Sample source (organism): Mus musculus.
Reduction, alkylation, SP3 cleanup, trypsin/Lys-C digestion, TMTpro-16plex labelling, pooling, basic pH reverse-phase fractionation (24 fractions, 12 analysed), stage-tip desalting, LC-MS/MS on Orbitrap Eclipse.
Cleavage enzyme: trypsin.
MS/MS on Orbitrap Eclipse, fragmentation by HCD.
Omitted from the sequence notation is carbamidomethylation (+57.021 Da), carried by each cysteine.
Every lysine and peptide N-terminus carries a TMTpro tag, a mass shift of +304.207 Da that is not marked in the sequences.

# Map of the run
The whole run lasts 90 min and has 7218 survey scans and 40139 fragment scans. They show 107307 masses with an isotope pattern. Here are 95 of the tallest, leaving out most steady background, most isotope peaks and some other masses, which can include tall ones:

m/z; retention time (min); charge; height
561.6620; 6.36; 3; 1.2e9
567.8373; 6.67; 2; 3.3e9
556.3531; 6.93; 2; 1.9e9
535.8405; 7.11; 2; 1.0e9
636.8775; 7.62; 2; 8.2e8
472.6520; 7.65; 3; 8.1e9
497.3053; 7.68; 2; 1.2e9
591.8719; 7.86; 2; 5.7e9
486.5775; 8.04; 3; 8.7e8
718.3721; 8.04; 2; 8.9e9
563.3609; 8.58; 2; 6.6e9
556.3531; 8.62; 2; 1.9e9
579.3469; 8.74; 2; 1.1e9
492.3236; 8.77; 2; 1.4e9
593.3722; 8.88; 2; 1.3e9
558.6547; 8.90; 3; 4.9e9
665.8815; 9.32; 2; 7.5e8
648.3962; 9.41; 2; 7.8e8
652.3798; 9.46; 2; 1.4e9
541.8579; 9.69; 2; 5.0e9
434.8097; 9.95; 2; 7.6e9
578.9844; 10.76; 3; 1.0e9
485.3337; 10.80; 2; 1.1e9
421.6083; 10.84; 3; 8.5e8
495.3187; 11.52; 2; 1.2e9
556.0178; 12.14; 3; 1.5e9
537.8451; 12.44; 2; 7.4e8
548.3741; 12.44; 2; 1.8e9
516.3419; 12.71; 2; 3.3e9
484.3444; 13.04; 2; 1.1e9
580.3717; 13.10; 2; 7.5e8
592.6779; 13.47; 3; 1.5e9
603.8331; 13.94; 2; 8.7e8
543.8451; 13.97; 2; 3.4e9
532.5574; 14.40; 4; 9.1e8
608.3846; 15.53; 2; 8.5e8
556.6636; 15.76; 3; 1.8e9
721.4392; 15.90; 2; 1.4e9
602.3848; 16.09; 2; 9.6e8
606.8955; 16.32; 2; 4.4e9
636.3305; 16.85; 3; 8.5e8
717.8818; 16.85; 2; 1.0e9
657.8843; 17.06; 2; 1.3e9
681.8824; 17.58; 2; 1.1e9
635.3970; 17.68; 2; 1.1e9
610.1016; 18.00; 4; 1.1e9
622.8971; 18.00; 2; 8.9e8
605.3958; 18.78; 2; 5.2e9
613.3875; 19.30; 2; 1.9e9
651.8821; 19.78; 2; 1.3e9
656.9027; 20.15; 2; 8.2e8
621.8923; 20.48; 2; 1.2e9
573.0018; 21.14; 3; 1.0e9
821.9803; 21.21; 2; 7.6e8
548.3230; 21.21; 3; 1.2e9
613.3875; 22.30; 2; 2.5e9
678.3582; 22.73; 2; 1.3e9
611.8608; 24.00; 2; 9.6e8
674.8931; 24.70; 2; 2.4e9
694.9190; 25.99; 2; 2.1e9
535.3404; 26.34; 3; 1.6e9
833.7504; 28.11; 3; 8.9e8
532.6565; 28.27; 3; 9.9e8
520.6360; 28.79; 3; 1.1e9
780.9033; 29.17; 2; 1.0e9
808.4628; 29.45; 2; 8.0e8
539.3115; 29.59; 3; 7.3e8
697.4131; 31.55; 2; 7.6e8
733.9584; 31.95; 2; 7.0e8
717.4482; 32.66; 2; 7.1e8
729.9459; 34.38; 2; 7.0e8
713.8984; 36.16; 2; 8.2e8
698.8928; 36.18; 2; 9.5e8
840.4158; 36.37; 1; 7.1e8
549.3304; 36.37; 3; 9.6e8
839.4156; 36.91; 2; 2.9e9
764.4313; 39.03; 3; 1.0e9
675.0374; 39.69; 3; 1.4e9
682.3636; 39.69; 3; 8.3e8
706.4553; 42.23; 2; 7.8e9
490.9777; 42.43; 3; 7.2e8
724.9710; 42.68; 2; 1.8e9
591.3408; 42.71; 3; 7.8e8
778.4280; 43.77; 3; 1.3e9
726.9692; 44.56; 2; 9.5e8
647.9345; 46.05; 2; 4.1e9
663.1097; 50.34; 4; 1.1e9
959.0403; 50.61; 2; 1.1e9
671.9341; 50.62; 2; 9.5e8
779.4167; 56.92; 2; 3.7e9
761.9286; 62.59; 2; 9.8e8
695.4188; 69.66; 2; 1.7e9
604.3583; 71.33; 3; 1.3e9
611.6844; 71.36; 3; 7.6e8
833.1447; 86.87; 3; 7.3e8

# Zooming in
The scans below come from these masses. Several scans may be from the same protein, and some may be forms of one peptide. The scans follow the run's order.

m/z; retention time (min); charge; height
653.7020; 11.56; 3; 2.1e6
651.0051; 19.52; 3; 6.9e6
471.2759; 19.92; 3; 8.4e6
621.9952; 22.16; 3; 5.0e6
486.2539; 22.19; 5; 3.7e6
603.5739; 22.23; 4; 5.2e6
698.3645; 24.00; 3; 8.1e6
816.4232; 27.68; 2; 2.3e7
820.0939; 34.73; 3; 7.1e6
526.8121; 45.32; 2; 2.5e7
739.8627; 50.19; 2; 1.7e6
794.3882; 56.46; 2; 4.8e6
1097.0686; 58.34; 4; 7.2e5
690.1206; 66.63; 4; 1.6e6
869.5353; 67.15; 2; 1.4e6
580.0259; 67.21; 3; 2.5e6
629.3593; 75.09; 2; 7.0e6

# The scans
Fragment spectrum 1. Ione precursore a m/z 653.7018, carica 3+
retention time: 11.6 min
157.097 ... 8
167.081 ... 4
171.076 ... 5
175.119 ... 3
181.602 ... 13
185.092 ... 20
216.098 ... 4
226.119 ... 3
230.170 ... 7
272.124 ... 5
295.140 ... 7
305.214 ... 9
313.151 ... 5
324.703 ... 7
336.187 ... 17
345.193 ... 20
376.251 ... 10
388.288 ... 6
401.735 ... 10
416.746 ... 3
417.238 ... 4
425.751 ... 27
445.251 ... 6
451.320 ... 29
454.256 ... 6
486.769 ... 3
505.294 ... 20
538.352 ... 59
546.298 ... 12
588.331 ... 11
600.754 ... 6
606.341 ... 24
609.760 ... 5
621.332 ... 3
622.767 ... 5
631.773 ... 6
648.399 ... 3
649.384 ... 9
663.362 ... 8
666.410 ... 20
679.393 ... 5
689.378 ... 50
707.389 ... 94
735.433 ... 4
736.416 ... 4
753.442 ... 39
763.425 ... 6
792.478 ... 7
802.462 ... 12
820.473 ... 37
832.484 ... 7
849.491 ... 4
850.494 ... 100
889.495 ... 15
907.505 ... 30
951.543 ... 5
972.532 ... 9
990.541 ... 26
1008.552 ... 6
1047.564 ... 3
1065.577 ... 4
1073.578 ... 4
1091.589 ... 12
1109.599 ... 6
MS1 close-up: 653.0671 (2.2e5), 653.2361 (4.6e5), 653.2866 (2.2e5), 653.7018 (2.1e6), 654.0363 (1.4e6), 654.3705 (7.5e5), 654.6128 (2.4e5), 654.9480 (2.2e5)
Putative IDs:
* AETTLSTTPSQSK (0.99)
Protein: CXADR-like membrane protein (Clmp, Q8R373)
What each peak is:
ion	m/z
PS-CO internal	157.097
PS-H2O internal	167.081
PS internal	185.092
SQ internal	216.098
PSQ-H2O internal	295.140
tag ion	305.214
PSQ internal	313.151
y3-H2O²⁺	324.703
b1	376.251
y5-H2O²⁺	416.746
y5-NH3²⁺	417.238
y5²⁺	425.751
y1	451.320
b2	505.294
y2	538.352
b3-H2O	588.331
b3	606.341
y3-H2O	648.399
y3-NH3	649.384
y3	666.410
a4	679.393
b4-H2O	689.378
b4	707.389
y4-H2O	735.433
y4-NH3	736.416
y4	753.442
a5	792.478
b5-H2O	802.462
b5	820.473
y5-H2O	832.484
y5	850.494
b6-H2O	889.495
b6	907.505
y6	951.543
b7-H2O	990.541
b7	1008.552
b8-H2O	1091.589
b8	1109.599

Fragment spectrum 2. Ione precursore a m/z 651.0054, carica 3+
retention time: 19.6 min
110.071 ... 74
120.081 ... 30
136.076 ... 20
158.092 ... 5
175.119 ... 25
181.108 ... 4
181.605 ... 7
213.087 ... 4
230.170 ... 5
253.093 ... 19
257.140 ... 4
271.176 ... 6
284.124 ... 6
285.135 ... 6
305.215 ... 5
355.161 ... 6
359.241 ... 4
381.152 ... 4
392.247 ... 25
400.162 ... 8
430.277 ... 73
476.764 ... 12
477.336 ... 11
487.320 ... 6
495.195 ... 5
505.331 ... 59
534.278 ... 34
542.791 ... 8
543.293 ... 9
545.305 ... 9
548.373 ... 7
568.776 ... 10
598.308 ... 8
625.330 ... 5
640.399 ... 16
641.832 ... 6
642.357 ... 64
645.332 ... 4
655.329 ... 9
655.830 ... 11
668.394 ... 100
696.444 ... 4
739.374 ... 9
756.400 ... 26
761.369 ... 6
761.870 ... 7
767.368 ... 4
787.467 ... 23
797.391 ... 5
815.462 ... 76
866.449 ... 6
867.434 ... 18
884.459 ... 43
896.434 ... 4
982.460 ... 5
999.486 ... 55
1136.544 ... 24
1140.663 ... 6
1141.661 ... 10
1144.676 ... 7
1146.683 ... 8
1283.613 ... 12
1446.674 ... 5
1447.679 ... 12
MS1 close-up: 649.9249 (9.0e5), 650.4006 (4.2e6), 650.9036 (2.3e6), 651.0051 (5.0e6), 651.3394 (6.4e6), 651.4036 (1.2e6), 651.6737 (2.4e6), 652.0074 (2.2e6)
Putative IDs:
* SIYFHDQNPDAALR (0.99)
Protein: Coatomer subunit epsilon (Cope, O89079)
What each peak is:
ion	m/z
immonium H	110.071
immonium F	120.081
immonium Y	136.076
y1-NH3	158.092
y1	175.119
PD internal	213.087
HD internal	253.093
FH-CO internal	257.140
y2-NH3	271.176
PDA internal	284.124
FH internal	285.135
tag ion	305.215
PDAA internal	355.161
y3	359.241
HDQ internal	381.152
b1	392.247
FHD internal	400.162
y4	430.277
b5²⁺	476.764
a2	477.336
b2-H2O	487.320
HDQN internal	495.195
b2	505.331
b6²⁺	534.278
y5	545.305
y10²⁺	568.776
b7²⁺	598.308
y6-NH3	625.330
a3	640.399
y6	642.357
p-NH3³⁺	645.332
b8²⁺	655.329
b8²⁺ isotope	655.830
b3	668.394
y7-NH3	739.374
y7	756.400
b10²⁺	761.369
b10²⁺ isotope	761.870
a4	787.467
b4	815.462
y8-H2O	866.449
y8-NH3	867.434
y8	884.459
y9-NH3	982.460
y9	999.486
y10	1136.544
y11	1283.613
y12	1446.674

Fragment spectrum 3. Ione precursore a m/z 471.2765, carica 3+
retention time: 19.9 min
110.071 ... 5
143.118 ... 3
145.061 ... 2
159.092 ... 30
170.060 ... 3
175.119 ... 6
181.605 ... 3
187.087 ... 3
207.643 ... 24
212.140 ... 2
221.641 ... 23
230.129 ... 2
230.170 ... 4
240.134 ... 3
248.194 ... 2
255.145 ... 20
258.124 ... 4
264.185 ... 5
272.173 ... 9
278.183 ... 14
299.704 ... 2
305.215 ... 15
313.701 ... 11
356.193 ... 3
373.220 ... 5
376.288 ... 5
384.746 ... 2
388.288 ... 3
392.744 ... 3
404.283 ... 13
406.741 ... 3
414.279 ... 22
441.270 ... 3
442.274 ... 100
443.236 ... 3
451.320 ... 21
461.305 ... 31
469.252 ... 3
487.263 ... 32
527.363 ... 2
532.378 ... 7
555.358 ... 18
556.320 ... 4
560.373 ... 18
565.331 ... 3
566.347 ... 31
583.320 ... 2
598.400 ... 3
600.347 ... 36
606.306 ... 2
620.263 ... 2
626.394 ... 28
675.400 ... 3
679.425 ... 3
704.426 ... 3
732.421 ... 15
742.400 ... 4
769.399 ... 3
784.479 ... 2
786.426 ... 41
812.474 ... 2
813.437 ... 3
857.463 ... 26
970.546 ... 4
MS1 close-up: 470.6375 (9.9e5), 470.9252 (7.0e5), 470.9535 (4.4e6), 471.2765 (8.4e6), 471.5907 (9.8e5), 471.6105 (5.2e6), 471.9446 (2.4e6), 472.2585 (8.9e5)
Putative IDs:
* HLAWINTPR (0.99)
Protein: Peroxiredoxin-4 (Prdx4, O08807) (or a close relative)
What each peak is:
ion	m/z
immonium H	110.071
immonium W	159.092
y1	175.119
b1²⁺	221.641
AW-CO internal	230.129
y2-NH3	255.145
AW internal	258.124
y2	272.173
b2²⁺	278.183
tag ion	305.215
b3²⁺	313.701
y3-NH3	356.193
y3	373.220
b4²⁺	406.741
a1	414.279
b1	442.274
y4-H2O	469.252
y4	487.263
a2	527.363
b2	555.358
y5-NH3	583.320
a3	598.400
y5	600.347
b3	626.394
y6-NH3	769.399
a4	784.479
y6	786.426
b4	812.474
y7	857.463
y8	970.546

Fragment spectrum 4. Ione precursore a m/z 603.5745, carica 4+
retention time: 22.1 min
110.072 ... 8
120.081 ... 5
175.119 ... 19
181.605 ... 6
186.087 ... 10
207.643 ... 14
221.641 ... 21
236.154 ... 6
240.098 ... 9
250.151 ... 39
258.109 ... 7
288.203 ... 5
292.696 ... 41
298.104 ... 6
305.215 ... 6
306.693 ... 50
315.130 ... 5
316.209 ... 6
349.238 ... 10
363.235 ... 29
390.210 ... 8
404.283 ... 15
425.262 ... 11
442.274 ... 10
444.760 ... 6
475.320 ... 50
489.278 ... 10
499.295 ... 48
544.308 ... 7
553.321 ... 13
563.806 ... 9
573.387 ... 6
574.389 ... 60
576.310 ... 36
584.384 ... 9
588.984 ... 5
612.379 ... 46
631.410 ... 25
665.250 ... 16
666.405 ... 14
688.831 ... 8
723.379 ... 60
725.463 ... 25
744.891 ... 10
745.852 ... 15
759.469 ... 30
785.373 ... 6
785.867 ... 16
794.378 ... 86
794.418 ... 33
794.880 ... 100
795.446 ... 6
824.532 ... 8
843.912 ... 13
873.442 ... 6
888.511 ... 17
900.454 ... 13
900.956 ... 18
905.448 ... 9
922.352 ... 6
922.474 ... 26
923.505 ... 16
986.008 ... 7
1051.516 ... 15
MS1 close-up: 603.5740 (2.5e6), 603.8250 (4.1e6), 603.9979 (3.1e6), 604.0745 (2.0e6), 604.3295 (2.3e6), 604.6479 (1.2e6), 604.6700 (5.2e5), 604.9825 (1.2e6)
Putative IDs:
* HGLLVPNNTTDQELQHIR, carrying a sodium ion in place of a proton (+21.982 Da) at an undetermined site (0.90)
Protein: Eukaryotic translation initiation factor 6 (Eif6, O55135)
What each peak is:
ion	m/z
immonium H	110.072
y1	175.119
b1²⁺	221.641
QE-H2O internal	240.098
b2²⁺	250.151
QE internal	258.109
y2	288.203
tag ion	305.215
b3²⁺	306.693
b4²⁺	363.235
y3	425.262
b1	442.274
b2	499.295
y4	553.321
a3	584.384
b3	612.379
PNNTTD[Cation:Na] internal	665.250
y5	666.405
y11²⁺	688.831
b4	725.463
b11²⁺	744.891
y12²⁺	745.852
y13-H2O²⁺	785.373
y13-NH3²⁺	785.867
y13²⁺	794.378
y13²⁺ isotope	794.880
y6	795.446
b5	824.532
y14²⁺	843.912
b13²⁺	873.442
y15²⁺	900.454
y15²⁺ isotope	900.956
y7	923.505

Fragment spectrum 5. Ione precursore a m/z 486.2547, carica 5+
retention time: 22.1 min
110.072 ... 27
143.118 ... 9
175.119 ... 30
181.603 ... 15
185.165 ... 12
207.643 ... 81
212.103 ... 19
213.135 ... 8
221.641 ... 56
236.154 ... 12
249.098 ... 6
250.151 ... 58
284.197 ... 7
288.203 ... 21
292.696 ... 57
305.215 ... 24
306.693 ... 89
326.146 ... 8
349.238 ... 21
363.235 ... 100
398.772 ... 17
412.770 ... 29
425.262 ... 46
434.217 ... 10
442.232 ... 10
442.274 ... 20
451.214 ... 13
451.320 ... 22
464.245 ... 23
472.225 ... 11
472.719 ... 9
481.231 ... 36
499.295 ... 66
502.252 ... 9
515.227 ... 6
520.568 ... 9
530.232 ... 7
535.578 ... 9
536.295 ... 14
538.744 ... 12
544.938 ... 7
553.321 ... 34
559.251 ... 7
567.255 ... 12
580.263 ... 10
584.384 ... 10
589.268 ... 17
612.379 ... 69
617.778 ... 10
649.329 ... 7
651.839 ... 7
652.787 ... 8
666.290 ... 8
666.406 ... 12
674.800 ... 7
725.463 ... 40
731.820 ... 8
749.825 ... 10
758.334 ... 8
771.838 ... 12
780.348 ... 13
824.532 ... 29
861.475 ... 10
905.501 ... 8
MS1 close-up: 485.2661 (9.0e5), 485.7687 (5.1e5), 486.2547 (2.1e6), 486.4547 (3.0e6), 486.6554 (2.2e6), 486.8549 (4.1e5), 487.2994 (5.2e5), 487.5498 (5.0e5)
Relative to scan 4, the neutral mass is about 15.97 Da heavier. The peaks in common include scan 4's b4, b4²⁺, b5, y1, y2, y3, y4 and y5.
Putative IDs:
* HGLLVPNNTTDQELQHIR + a calcium ion in place of two protons (+37.947 Da) (site open) (0.90)
Protein: Eukaryotic translation initiation factor 6 (Eif6, O55135)
What each peak is:
ion	m/z
immonium H	110.072
y1	175.119
PN internal	212.103
y3²⁺	213.135
b1²⁺	221.641
b2²⁺	250.151
GLL internal	284.197
y2	288.203
tag ion	305.215
b3²⁺	306.693
PNN internal	326.146
b4²⁺	363.235
b5²⁺	412.770
y3	425.262
b1	442.274
y7-H2O²⁺	472.225
y7-NH3²⁺	472.719
y7²⁺	481.231
b2	499.295
y8-NH3²⁺	530.232
y4-NH3	536.295
y8²⁺	538.744
y4	553.321
y9-H2O²⁺	580.263
a3	584.384
y9²⁺	589.268
b3	612.379
y5	666.406
b4	725.463
b5	824.532

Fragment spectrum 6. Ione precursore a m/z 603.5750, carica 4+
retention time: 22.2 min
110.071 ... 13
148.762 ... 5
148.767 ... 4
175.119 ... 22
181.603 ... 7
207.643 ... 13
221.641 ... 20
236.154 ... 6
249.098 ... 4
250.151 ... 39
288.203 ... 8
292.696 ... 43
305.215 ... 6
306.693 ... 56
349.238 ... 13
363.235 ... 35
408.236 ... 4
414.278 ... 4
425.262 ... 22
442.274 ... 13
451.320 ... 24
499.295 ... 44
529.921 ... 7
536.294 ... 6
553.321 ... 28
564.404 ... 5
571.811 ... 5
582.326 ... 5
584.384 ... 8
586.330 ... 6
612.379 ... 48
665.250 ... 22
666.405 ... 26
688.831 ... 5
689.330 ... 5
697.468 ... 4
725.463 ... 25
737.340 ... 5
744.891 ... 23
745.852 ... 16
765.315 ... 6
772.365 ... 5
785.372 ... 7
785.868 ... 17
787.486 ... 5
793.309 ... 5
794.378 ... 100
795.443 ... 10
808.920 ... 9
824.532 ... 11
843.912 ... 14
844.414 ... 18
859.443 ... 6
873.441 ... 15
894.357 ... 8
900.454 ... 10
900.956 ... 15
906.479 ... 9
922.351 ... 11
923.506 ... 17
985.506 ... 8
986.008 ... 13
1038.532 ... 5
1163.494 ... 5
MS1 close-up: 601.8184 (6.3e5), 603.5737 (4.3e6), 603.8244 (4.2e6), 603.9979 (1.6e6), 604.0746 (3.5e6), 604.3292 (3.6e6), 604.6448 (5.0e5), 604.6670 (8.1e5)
Same neutral mass and time as scan 4, whose y5, y6, y7, y11²⁺, y12²⁺, y13²⁺, y14²⁺ and y15²⁺ recur. So this is probably the same peptide, though this scan can't settle it alone.
Putative IDs: unknown

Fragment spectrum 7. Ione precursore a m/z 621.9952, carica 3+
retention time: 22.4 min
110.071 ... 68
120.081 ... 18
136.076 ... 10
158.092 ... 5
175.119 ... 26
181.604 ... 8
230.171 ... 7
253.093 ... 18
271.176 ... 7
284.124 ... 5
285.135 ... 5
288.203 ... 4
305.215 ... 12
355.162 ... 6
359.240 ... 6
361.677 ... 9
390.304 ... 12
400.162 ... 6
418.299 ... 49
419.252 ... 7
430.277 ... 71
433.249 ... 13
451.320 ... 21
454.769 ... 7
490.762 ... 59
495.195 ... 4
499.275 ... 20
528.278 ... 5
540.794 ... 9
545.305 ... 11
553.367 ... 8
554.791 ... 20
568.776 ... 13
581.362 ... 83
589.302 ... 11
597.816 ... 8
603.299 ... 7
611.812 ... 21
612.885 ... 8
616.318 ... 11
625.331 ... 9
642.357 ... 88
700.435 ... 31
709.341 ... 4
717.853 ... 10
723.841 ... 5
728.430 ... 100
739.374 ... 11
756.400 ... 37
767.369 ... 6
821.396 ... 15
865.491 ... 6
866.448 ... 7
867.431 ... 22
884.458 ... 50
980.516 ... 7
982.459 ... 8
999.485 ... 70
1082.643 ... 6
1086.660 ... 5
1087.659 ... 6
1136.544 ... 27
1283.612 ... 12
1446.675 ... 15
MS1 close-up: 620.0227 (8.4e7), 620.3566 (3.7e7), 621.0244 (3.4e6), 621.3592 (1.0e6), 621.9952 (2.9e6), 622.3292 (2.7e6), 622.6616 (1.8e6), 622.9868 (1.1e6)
Against scan 2, the neutral mass is about 87.03 Da lighter. Recurring here: that scan's y6, y7, y8, y9, y10, y10²⁺, y11 and y12. Moved by the same mass, divided by the ion's charge: scan 2's b2 to 418.299 (b1 here), b3 to 581.362 (b2 here), b4 to 728.430 (b3 here), b5²⁺ to 433.249 (b4²⁺ here), b6²⁺ to 490.762 (b5²⁺ here).
Putative IDs:
* IYFHDQNPDAALR (0.99)
Protein: Coatomer subunit epsilon (Cope, O89079)
What each peak is:
ion	m/z
immonium H	110.071
immonium F	120.081
immonium Y	136.076
y1-NH3	158.092
y1	175.119
HD internal	253.093
y2-NH3	271.176
PDA internal	284.124
FH internal	285.135
y2	288.203
tag ion	305.215
PDAA internal	355.162
y3	359.240
a1	390.304
FHD internal	400.162
b1	418.299
y4	430.277
b4²⁺	433.249
b5²⁺	490.762
HDQN internal	495.195
y5-NH3	528.278
y5	545.305
a2	553.367
b6²⁺	554.791
y10²⁺	568.776
b2	581.362
b7-NH3²⁺	603.299
b7²⁺	611.812
p-NH3³⁺	616.318
y6-NH3	625.331
y6	642.357
a3	700.435
b9-NH3²⁺	709.341
b9²⁺	717.853
y12²⁺	723.841
b3	728.430
y7-NH3	739.374
y7	756.400
b4	865.491
y8-H2O	866.448
y8-NH3	867.431
y8	884.458
b5	980.516
y9-NH3	982.459
y9	999.485
y10	1136.544
y11	1283.612
y12	1446.675

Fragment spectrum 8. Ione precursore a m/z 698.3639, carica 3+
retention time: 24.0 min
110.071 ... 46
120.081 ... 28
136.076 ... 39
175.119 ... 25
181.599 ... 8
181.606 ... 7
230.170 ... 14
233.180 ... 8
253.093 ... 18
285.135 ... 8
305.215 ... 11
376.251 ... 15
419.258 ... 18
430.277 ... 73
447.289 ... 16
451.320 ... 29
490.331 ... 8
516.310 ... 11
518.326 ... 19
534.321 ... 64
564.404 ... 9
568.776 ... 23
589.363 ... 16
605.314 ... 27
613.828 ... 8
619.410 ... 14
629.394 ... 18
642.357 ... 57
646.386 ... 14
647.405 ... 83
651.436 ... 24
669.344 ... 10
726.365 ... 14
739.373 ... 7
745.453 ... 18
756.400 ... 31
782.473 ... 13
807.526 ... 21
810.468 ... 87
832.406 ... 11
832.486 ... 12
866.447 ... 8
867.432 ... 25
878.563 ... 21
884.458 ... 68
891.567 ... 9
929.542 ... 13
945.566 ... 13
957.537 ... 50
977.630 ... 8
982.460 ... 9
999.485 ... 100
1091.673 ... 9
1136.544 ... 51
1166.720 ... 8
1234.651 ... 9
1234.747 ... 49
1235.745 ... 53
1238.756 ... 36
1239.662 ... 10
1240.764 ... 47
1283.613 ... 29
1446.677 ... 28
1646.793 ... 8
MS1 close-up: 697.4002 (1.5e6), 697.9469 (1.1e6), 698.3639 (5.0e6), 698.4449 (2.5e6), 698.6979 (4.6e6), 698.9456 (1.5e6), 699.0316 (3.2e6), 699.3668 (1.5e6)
Against scan 2, this peptide measures about 142.08 Da heavier. The peaks in common include scan 2's y6, y7, y8, y9, y10, y10²⁺, y11 and y12. Moved by the same mass, divided by the ion's charge: that scan's b1 to 534.321 (b3 here), b2 to 647.405 (b4 here), b3 to 810.468 (b5 here), b4 to 957.537 (b6 here), b6²⁺ to 605.314 (b8²⁺ here).
Putative IDs:
* AASIYFHDQNPDAALR (0.99)
Protein: Coatomer subunit epsilon (Cope, O89079)
What each peak is:
ion	m/z
immonium H	110.071
immonium F	120.081
immonium Y	136.076
y1	175.119
HD internal	253.093
FH internal	285.135
tag ion	305.215
b1	376.251
y4	430.277
b2	447.289
b3-H2O	516.310
b3	534.321
y10²⁺	568.776
b8²⁺	605.314
a4	619.410
b4-H2O	629.394
y6	642.357
b4	647.405
b9²⁺	669.344
b10²⁺	726.365
y7-NH3	739.373
y7	756.400
a5	782.473
b5	810.468
b12²⁺	832.406
y8-H2O	866.447
y8-NH3	867.432
y8	884.458
a6	929.542
b6	957.537
y9-NH3	982.460
y9	999.485
y10	1136.544
y11	1283.613
y12	1446.677
y14	1646.793

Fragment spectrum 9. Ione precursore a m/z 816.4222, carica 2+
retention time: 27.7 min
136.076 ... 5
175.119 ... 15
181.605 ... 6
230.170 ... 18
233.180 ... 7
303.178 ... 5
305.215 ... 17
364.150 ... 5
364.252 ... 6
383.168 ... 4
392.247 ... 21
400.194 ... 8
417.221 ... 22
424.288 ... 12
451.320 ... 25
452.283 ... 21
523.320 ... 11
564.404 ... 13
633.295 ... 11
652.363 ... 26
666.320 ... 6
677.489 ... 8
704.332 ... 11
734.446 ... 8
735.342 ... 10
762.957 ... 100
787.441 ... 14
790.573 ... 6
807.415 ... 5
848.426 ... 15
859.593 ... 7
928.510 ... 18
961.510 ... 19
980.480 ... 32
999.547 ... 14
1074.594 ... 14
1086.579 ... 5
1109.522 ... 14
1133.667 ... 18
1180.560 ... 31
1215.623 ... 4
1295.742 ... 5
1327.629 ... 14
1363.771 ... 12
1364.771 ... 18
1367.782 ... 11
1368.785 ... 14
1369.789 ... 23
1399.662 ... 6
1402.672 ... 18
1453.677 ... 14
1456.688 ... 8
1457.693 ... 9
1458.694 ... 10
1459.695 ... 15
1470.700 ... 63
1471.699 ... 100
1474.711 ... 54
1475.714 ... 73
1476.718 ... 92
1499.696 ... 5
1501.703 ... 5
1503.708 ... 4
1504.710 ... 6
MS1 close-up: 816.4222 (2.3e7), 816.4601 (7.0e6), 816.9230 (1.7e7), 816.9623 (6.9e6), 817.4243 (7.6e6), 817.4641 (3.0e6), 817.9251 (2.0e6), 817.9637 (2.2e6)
Putative IDs:
* FAEYLASENQR (0.99)
Protein: Coatomer subunit epsilon (Cope, O89079)
What each peak is:
ion	m/z
immonium Y	136.076
y1	175.119
y2	303.178
tag ion	305.215
AEY internal	364.150
y3-NH3	400.194
y3	417.221
a1	424.288
b1	452.283
b2	523.320
y5	633.295
b3	652.363
y6	704.332
p-H2O²⁺	807.415
b5	928.510
y8	980.480
b6	999.547
b7	1086.579
y9	1109.522
y10	1180.560
b8	1215.623

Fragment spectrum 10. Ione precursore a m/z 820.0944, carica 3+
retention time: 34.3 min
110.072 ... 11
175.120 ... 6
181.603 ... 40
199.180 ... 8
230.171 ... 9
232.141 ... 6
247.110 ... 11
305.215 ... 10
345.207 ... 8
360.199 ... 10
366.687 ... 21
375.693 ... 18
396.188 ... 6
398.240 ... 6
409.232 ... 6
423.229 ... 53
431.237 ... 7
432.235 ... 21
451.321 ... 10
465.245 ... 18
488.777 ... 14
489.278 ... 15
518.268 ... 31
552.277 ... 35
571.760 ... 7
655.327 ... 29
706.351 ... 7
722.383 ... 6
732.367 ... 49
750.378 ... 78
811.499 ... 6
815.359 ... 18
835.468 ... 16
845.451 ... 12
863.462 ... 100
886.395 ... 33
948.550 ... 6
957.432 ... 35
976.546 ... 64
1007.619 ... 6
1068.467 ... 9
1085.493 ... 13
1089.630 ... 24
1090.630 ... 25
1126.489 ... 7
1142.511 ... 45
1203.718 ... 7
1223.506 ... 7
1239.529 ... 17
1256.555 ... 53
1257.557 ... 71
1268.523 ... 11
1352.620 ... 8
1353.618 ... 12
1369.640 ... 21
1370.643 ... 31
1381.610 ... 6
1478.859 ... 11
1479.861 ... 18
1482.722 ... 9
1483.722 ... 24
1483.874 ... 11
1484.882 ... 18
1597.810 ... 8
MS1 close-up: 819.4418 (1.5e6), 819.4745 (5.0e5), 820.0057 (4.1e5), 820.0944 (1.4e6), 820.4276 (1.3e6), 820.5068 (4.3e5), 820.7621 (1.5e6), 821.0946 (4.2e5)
Putative IDs:
* CSPTLLLLNGQAACHSAQGR (0.99)
Protein: Coatomer subunit epsilon (Cope, O89079)
What each peak is:
ion	m/z
immonium H	110.072
y1	175.120
y2	232.141
tag ion	305.215
y3	360.199
LLNG internal	398.240
y4	431.237
b1	465.245
y5	518.268
b2	552.277
y11²⁺	571.760
y6	655.327
a4	722.383
b4-H2O	732.367
b4	750.378
y7	815.359
a5	835.468
b5-H2O	845.451
b5	863.462
y8	886.395
a6	948.550
y9	957.432
b6	976.546
y10-NH3	1068.467
y10	1085.493
b7	1089.630
b7 isotope	1090.630
y11	1142.511
y12-NH3	1239.529
y12	1256.555
y12 isotope	1257.557
y13-NH3	1352.620
y13-NH3 isotope	1353.618
y13	1369.640
y13 isotope	1370.643
y14	1482.722

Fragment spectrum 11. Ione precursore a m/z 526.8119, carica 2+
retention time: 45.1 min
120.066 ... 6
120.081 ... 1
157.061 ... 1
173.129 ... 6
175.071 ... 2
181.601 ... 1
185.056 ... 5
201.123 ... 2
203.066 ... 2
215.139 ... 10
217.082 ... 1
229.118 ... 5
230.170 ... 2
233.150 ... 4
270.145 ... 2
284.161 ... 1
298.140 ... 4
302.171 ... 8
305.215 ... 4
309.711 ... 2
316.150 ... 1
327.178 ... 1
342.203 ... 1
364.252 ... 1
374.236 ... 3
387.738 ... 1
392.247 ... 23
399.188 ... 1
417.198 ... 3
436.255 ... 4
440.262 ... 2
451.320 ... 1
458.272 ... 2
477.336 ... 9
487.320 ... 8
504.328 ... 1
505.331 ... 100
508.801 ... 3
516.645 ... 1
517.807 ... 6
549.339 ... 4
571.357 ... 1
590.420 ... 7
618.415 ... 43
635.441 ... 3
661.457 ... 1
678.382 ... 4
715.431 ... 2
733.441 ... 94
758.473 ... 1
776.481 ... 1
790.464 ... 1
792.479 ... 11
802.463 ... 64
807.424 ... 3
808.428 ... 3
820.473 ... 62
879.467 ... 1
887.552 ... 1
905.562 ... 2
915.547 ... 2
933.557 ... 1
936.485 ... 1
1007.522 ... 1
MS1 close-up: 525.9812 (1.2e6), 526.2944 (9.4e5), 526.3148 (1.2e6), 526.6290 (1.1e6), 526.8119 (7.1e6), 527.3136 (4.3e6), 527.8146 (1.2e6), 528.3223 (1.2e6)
Putative IDs:
* SLIDSLT (0.95)
Protein: Eukaryotic translation initiation factor 6 (Eif6, O55135)
What each peak is:
ion	m/z
y1	120.066
SL-CO internal	173.129
DS-CO internal	175.071
DS-H2O internal	185.056
SL internal	201.123
DS internal	203.066
y2-H2O	215.139
ID internal	229.118
y2	233.150
IDS-H2O internal	298.140
y3-H2O	302.171
tag ion	305.215
IDS internal	316.150
LID internal	342.203
a1	364.252
b1	392.247
y4-H2O	417.198
a2	477.336
b2-H2O	487.320
b2	505.331
p-H2O²⁺	517.807
a3	590.420
b3	618.415
b4-H2O	715.431
b4	733.441
a5	792.479
b5-H2O	802.463
b5	820.473
a6	905.562
b6-H2O	915.547
b6	933.557

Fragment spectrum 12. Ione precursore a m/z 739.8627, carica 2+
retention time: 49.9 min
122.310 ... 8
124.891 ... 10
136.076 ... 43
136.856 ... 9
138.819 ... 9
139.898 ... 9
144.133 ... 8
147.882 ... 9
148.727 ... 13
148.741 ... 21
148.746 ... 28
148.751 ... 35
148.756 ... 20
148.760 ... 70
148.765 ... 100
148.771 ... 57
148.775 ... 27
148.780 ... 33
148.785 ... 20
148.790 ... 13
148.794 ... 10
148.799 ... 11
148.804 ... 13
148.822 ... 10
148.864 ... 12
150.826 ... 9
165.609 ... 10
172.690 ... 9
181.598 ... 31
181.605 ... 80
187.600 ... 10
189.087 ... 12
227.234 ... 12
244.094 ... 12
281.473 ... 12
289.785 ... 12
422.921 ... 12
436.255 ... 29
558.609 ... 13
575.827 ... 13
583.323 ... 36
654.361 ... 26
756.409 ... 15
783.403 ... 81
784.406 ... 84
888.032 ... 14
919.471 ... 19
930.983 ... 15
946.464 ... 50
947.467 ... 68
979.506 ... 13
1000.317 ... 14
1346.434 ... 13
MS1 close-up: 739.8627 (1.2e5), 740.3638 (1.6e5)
Putative IDs:
* MFAEYLASEN (0.98)
Protein: Coatomer subunit epsilon (Cope, O89079)
What each peak is:
ion	m/z
immonium Y	136.076
y2-H2O	244.094
b1	436.255
b2	583.323
b3	654.361
b4	783.403
b5	946.464

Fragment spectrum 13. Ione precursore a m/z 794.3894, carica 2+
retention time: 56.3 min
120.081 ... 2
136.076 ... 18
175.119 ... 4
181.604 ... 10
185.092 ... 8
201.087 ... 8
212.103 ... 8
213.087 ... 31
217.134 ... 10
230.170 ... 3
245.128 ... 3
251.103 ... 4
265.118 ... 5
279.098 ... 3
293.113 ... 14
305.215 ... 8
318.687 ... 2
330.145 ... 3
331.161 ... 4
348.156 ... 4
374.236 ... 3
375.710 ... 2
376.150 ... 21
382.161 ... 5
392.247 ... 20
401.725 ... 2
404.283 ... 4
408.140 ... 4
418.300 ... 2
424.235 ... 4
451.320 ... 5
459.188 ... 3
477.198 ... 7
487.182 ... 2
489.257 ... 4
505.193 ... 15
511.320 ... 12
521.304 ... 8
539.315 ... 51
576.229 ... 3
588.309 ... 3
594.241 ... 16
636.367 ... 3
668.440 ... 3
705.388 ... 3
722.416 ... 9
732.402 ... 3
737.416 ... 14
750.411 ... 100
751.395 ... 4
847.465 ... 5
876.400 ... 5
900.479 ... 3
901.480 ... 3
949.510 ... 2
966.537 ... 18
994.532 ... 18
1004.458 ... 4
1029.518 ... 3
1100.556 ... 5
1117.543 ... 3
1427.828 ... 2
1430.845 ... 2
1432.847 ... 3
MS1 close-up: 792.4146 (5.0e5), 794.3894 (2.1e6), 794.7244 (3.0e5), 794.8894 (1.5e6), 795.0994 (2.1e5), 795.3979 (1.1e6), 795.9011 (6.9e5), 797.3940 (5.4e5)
Putative IDs:
* SFPNPFPDYEA (0.99)
Protein: LanC-like protein 2 (Lancl2, Q9JJK2)
What each peak is:
ion	m/z
immonium F	120.081
immonium Y	136.076
PD-CO internal	185.092
y2-H2O	201.087
PN internal	212.103
PD internal	213.087
FP-CO internal	217.134
FP internal	245.128
DY-CO internal	251.103
YE-CO internal	265.118
DY internal	279.098
YE internal	293.113
tag ion	305.215
PDY internal	376.150
y3	382.161
b1	392.247
DYE internal	408.140
PDYE internal	505.193
a2	511.320
b2-H2O	521.304
b2	539.315
y5-H2O	576.229
y5	594.241
b3	636.367
a4	722.416
b4-H2O	732.402
b4	750.411
b5	847.465
a6	966.537
b6	994.532

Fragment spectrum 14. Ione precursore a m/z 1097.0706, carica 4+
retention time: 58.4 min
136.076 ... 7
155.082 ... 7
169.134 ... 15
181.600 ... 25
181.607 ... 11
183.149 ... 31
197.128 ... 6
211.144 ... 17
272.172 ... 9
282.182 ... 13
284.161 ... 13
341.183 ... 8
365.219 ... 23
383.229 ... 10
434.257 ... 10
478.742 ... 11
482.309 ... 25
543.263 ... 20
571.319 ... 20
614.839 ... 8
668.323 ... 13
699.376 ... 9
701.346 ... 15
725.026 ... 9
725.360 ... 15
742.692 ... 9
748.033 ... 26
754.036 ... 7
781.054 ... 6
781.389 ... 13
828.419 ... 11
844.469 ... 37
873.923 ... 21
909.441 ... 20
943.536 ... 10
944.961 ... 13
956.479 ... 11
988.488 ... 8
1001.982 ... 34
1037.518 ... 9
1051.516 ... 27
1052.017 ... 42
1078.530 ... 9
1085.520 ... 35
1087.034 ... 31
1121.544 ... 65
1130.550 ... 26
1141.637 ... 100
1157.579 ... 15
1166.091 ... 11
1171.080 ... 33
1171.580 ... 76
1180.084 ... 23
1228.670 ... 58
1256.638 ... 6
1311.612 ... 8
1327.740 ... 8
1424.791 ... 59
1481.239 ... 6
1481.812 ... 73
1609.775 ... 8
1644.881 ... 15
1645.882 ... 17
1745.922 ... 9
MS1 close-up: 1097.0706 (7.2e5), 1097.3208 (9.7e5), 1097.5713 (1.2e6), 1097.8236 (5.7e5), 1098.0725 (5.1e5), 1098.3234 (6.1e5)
Putative IDs:
* EHQEQEPELGGAHAANVASVPIATYGPVSPTVSFQPLPR (0.99)
Protein: Mitochondrial antiviral-signaling protein (Mavs, Q8VCF0)
What each peak is:
ion	m/z
immonium Y	136.076
GP internal	155.082
VP-CO internal	169.134
PI-CO internal	183.149
VP internal	197.128
PI internal	211.144
y2	272.172
PIA internal	282.182
SVP internal	284.161
b3-H2O²⁺	341.183
PIAT internal	383.229
b1	434.257
b5²⁺	478.742
y4	482.309
b6²⁺	543.263
b2	571.319
y11²⁺	614.839
b16³⁺	668.323
b3	699.376
b17³⁺	701.346
b18³⁺	725.026
b18³⁺ isotope	725.360
b19³⁺	754.036
b4	828.419
y7	844.469
b13²⁺	873.923
b14²⁺	909.441
y8	943.536
b15²⁺	944.961
b5	956.479
b16²⁺	1001.982
b17²⁺	1051.516
b17²⁺ isotope	1052.017
b18-NH3²⁺	1078.530
b6	1085.520
b18²⁺	1087.034
b19-H2O²⁺	1121.544
b19²⁺	1130.550
y10	1141.637
b20-H2O²⁺	1171.080
b20-NH3²⁺	1171.580
b20²⁺	1180.084
y11	1228.670
b8	1311.612
y12	1327.740
y13	1424.791
b26²⁺	1481.239
y14	1481.812
b12	1609.775
y15	1644.881
y15 isotope	1645.882
y16	1745.922

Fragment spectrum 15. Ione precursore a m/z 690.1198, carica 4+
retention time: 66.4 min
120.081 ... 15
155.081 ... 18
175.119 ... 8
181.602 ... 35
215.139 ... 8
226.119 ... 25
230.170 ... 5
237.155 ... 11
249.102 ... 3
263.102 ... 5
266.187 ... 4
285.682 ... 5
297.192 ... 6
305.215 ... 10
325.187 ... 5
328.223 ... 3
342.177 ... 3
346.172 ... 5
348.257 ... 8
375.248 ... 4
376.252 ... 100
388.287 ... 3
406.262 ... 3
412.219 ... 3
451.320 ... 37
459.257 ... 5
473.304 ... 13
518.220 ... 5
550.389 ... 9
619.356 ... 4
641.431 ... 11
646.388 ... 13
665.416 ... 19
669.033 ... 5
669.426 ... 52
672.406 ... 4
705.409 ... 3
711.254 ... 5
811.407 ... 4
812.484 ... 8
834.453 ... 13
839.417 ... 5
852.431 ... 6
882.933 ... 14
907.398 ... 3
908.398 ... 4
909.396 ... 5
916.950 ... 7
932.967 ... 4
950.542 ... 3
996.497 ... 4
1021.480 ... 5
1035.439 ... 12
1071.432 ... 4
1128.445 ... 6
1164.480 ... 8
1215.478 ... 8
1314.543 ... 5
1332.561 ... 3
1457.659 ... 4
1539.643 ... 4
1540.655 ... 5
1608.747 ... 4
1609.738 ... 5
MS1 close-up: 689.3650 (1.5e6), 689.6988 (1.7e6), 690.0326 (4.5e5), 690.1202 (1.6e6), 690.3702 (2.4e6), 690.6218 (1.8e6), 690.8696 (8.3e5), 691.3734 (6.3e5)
Putative IDs:
* APPVPGAVSGGSGEVDELFDVK with a sodium ion in place of a proton (+21.982 Da); the site is not settled (0.40)
* something else (0.60)
Protein: Coatomer subunit epsilon (Cope, O89079), if the peptide is right
What each peak is:
ion	m/z
immonium F	120.081
PG internal	155.081
PGA internal	226.119
FD internal	263.102
tag ion	305.215
VPGA internal	325.187
a1	348.257
b1	376.252
PGAVS internal	412.219
y1	451.320
b2	473.304
y2	550.389
a4	641.431
y3	665.416
b4	669.426
y4	812.484
y13²⁺	839.417
y14²⁺	882.933
y17²⁺	996.497

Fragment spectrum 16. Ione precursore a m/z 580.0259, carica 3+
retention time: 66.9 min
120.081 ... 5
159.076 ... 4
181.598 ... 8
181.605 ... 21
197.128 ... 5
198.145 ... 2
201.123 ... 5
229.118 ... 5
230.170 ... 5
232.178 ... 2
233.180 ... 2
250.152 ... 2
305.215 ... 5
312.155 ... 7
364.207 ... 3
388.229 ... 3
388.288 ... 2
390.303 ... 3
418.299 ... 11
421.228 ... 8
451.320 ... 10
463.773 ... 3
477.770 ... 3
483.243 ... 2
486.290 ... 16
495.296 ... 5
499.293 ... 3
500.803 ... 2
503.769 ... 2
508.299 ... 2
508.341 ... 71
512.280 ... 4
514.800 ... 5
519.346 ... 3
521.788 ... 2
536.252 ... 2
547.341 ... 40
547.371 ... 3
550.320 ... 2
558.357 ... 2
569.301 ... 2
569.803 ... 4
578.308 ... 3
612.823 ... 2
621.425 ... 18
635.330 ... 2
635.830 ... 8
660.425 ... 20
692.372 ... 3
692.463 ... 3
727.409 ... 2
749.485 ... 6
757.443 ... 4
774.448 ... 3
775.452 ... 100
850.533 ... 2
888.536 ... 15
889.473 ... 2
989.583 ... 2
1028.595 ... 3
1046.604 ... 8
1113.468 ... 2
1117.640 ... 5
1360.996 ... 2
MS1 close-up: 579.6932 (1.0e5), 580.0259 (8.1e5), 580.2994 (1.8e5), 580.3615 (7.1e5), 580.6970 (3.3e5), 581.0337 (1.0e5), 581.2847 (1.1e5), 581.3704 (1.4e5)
Putative IDs:
* LEIDLTGALGK (0.99)
Protein: Tetratricopeptide repeat protein 27 (Ttc27, Q8CD92)
What each peak is:
ion	m/z
TG internal	159.076
ID-CO internal	201.123
ID internal	229.118
tag ion	305.215
a1	390.303
b1	418.299
y1	451.320
y2	508.341
a2	519.346
b2	547.341
y3	621.425
b3	660.425
y4	692.463
y5	749.485
b4-H2O	757.443
b4	775.452
y6	850.533
b5	888.536
b6	989.583
b7-H2O	1028.595
b7	1046.604
b8	1117.640

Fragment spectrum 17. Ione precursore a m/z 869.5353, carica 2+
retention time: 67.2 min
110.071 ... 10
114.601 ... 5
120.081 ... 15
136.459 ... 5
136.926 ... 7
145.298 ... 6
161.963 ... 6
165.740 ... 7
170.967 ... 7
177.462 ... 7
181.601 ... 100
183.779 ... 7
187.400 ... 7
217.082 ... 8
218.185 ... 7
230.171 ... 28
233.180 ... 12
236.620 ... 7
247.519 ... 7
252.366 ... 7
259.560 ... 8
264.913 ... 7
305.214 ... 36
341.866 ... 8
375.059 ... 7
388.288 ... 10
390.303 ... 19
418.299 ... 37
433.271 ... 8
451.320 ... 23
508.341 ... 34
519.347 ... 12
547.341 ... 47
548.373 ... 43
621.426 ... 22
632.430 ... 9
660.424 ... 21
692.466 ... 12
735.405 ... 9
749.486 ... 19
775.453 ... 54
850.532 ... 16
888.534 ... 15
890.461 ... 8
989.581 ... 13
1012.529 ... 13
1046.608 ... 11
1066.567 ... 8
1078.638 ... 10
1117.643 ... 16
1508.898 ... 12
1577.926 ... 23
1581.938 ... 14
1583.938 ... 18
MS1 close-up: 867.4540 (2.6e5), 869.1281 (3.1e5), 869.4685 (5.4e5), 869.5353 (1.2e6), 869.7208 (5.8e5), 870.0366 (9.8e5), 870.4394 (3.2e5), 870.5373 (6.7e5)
Same neutral mass as scan 16, in a different charge state and at about the same time. Shared peaks include scan 16's b7, b8, y1, y2, y3, y4, y5 and y6.
Putative IDs:
* LEIDLTGALGK (0.99)
Protein: Tetratricopeptide repeat protein 27 (Ttc27, Q8CD92)
What each peak is:
ion	m/z
tag ion	305.214
a1	390.303
b1	418.299
y1	451.320
y2	508.341
a2	519.347
b2	547.341
y3	621.426
a3	632.430
b3	660.424
y4	692.466
y5	749.486
b4	775.453
y6	850.532
b5	888.534
b6	989.581
b7	1046.608
y8	1078.638
b8	1117.643

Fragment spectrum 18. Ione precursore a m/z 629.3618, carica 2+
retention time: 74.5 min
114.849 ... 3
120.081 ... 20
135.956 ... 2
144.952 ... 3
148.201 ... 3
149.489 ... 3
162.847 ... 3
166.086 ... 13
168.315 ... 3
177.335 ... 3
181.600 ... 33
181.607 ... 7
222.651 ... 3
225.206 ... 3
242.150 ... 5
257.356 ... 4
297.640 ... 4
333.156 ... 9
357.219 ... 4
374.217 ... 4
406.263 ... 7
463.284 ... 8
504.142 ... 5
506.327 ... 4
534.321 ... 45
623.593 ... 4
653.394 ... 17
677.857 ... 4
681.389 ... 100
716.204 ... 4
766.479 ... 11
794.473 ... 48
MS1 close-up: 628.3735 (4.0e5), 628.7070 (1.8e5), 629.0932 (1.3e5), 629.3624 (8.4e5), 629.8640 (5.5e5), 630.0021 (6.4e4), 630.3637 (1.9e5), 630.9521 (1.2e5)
Putative IDs:
* TGAFLLQGF (0.99)
Protein: Apoptosis regulator BAX (Bax, Q07813)
What each peak is:
ion	m/z
immonium F	120.081
y1	166.086
LQ internal	242.150
y3-H2O	333.156
b1	406.263
b2	463.284
a3	506.327
b3	534.321
a4	653.394
b4	681.389
a5	766.479
b5	794.473

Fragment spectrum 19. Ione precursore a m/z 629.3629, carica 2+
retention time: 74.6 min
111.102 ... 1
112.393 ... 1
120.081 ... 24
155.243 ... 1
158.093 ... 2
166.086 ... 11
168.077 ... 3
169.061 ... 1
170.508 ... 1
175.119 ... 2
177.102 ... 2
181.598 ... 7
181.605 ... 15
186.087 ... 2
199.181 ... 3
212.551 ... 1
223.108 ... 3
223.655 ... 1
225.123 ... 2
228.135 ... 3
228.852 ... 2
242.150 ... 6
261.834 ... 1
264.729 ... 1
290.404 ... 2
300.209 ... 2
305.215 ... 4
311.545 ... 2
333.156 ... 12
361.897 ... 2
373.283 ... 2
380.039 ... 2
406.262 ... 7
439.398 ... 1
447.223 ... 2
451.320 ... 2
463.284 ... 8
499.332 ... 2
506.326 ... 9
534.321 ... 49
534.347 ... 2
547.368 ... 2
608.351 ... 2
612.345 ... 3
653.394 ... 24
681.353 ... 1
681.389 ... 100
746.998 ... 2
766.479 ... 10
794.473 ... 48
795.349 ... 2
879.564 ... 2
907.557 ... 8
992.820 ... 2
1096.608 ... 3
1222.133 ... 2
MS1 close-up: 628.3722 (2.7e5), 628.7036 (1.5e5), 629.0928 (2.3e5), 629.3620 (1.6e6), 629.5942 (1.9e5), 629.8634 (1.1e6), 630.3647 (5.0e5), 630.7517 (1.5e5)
The same precursor as scan 18 and at about the same time. The peaks in common include scan 18's b1, b2, b3, b4, b5 and y1.
Putative IDs:
* TGAFLLQGF (0.99)
Protein: Apoptosis regulator BAX (Bax, Q07813)
What each peak is:
ion	m/z
immonium F	120.081
QG-CO internal	158.093
y1	166.086
QG internal	186.087
y2	223.108
LQ internal	242.150
tag ion	305.215
y3-H2O	333.156
b1	406.262
y4-NH3	447.223
b2	463.284
a3	506.326
b3	534.321
a4	653.394
b4	681.389
a5	766.479
b5	794.473
a6	879.564
b6	907.557

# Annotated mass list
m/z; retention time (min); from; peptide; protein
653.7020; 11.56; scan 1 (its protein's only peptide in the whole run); AETTLSTTPSQSK; Clmp (rests on one peptide)
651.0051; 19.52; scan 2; SIYFHDQNPDAALR; Cope
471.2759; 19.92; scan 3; HLAWINTPR; Prdx4 (or a close relative)
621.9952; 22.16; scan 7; IYFHDQNPDAALR; Cope
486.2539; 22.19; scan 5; HGLLVPNNTTDQELQHIR with a calcium ion in place of two protons (+37.947 Da) (unlocalised); Eif6
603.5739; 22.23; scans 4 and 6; HGLLVPNNTTDQELQHIR with a sodium ion in place of a proton (+21.982 Da); the site is not settled; Eif6
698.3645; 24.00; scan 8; AASIYFHDQNPDAALR; Cope
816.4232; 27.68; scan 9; FAEYLASENQR; Cope
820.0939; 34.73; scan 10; CSPTLLLLNGQAACHSAQGR; Cope
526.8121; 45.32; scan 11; SLIDSLT; Eif6
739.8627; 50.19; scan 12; MFAEYLASEN; Cope
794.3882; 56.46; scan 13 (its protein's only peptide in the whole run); SFPNPFPDYEA; Lancl2 (rests on one peptide)
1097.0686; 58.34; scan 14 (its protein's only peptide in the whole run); EHQEQEPELGGAHAANVASVPIATYGPVSPTVSFQPLPR; Mavs (rests on one peptide)
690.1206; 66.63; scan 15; APPVPGAVSGGSGEVDELFDVK, carrying a sodium ion in place of a proton (+21.982 Da) at an undetermined site (only a guess); Cope, if the peptide is right
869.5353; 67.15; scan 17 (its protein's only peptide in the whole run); LEIDLTGALGK; Ttc27 (rests on one peptide)
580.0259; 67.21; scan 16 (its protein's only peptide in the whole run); LEIDLTGALGK; Ttc27 (rests on one peptide)
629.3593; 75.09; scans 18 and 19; TGAFLLQGF; Bax

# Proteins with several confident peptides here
- Scans 2, 7, 8, 9, 10 and 12: 6 peptides of Coatomer subunit epsilon (Cope, O89079). These scans cover residues 86-97, 123-138 and 212-231 of its 308 residues. Scan 15 may belong here too.
- Scans 4, 5 and 11: 2 peptides of Eukaryotic translation initiation factor 6 (Eif6, O55135). These scans cover residues 68-85 and 239-245 of its 245 residues.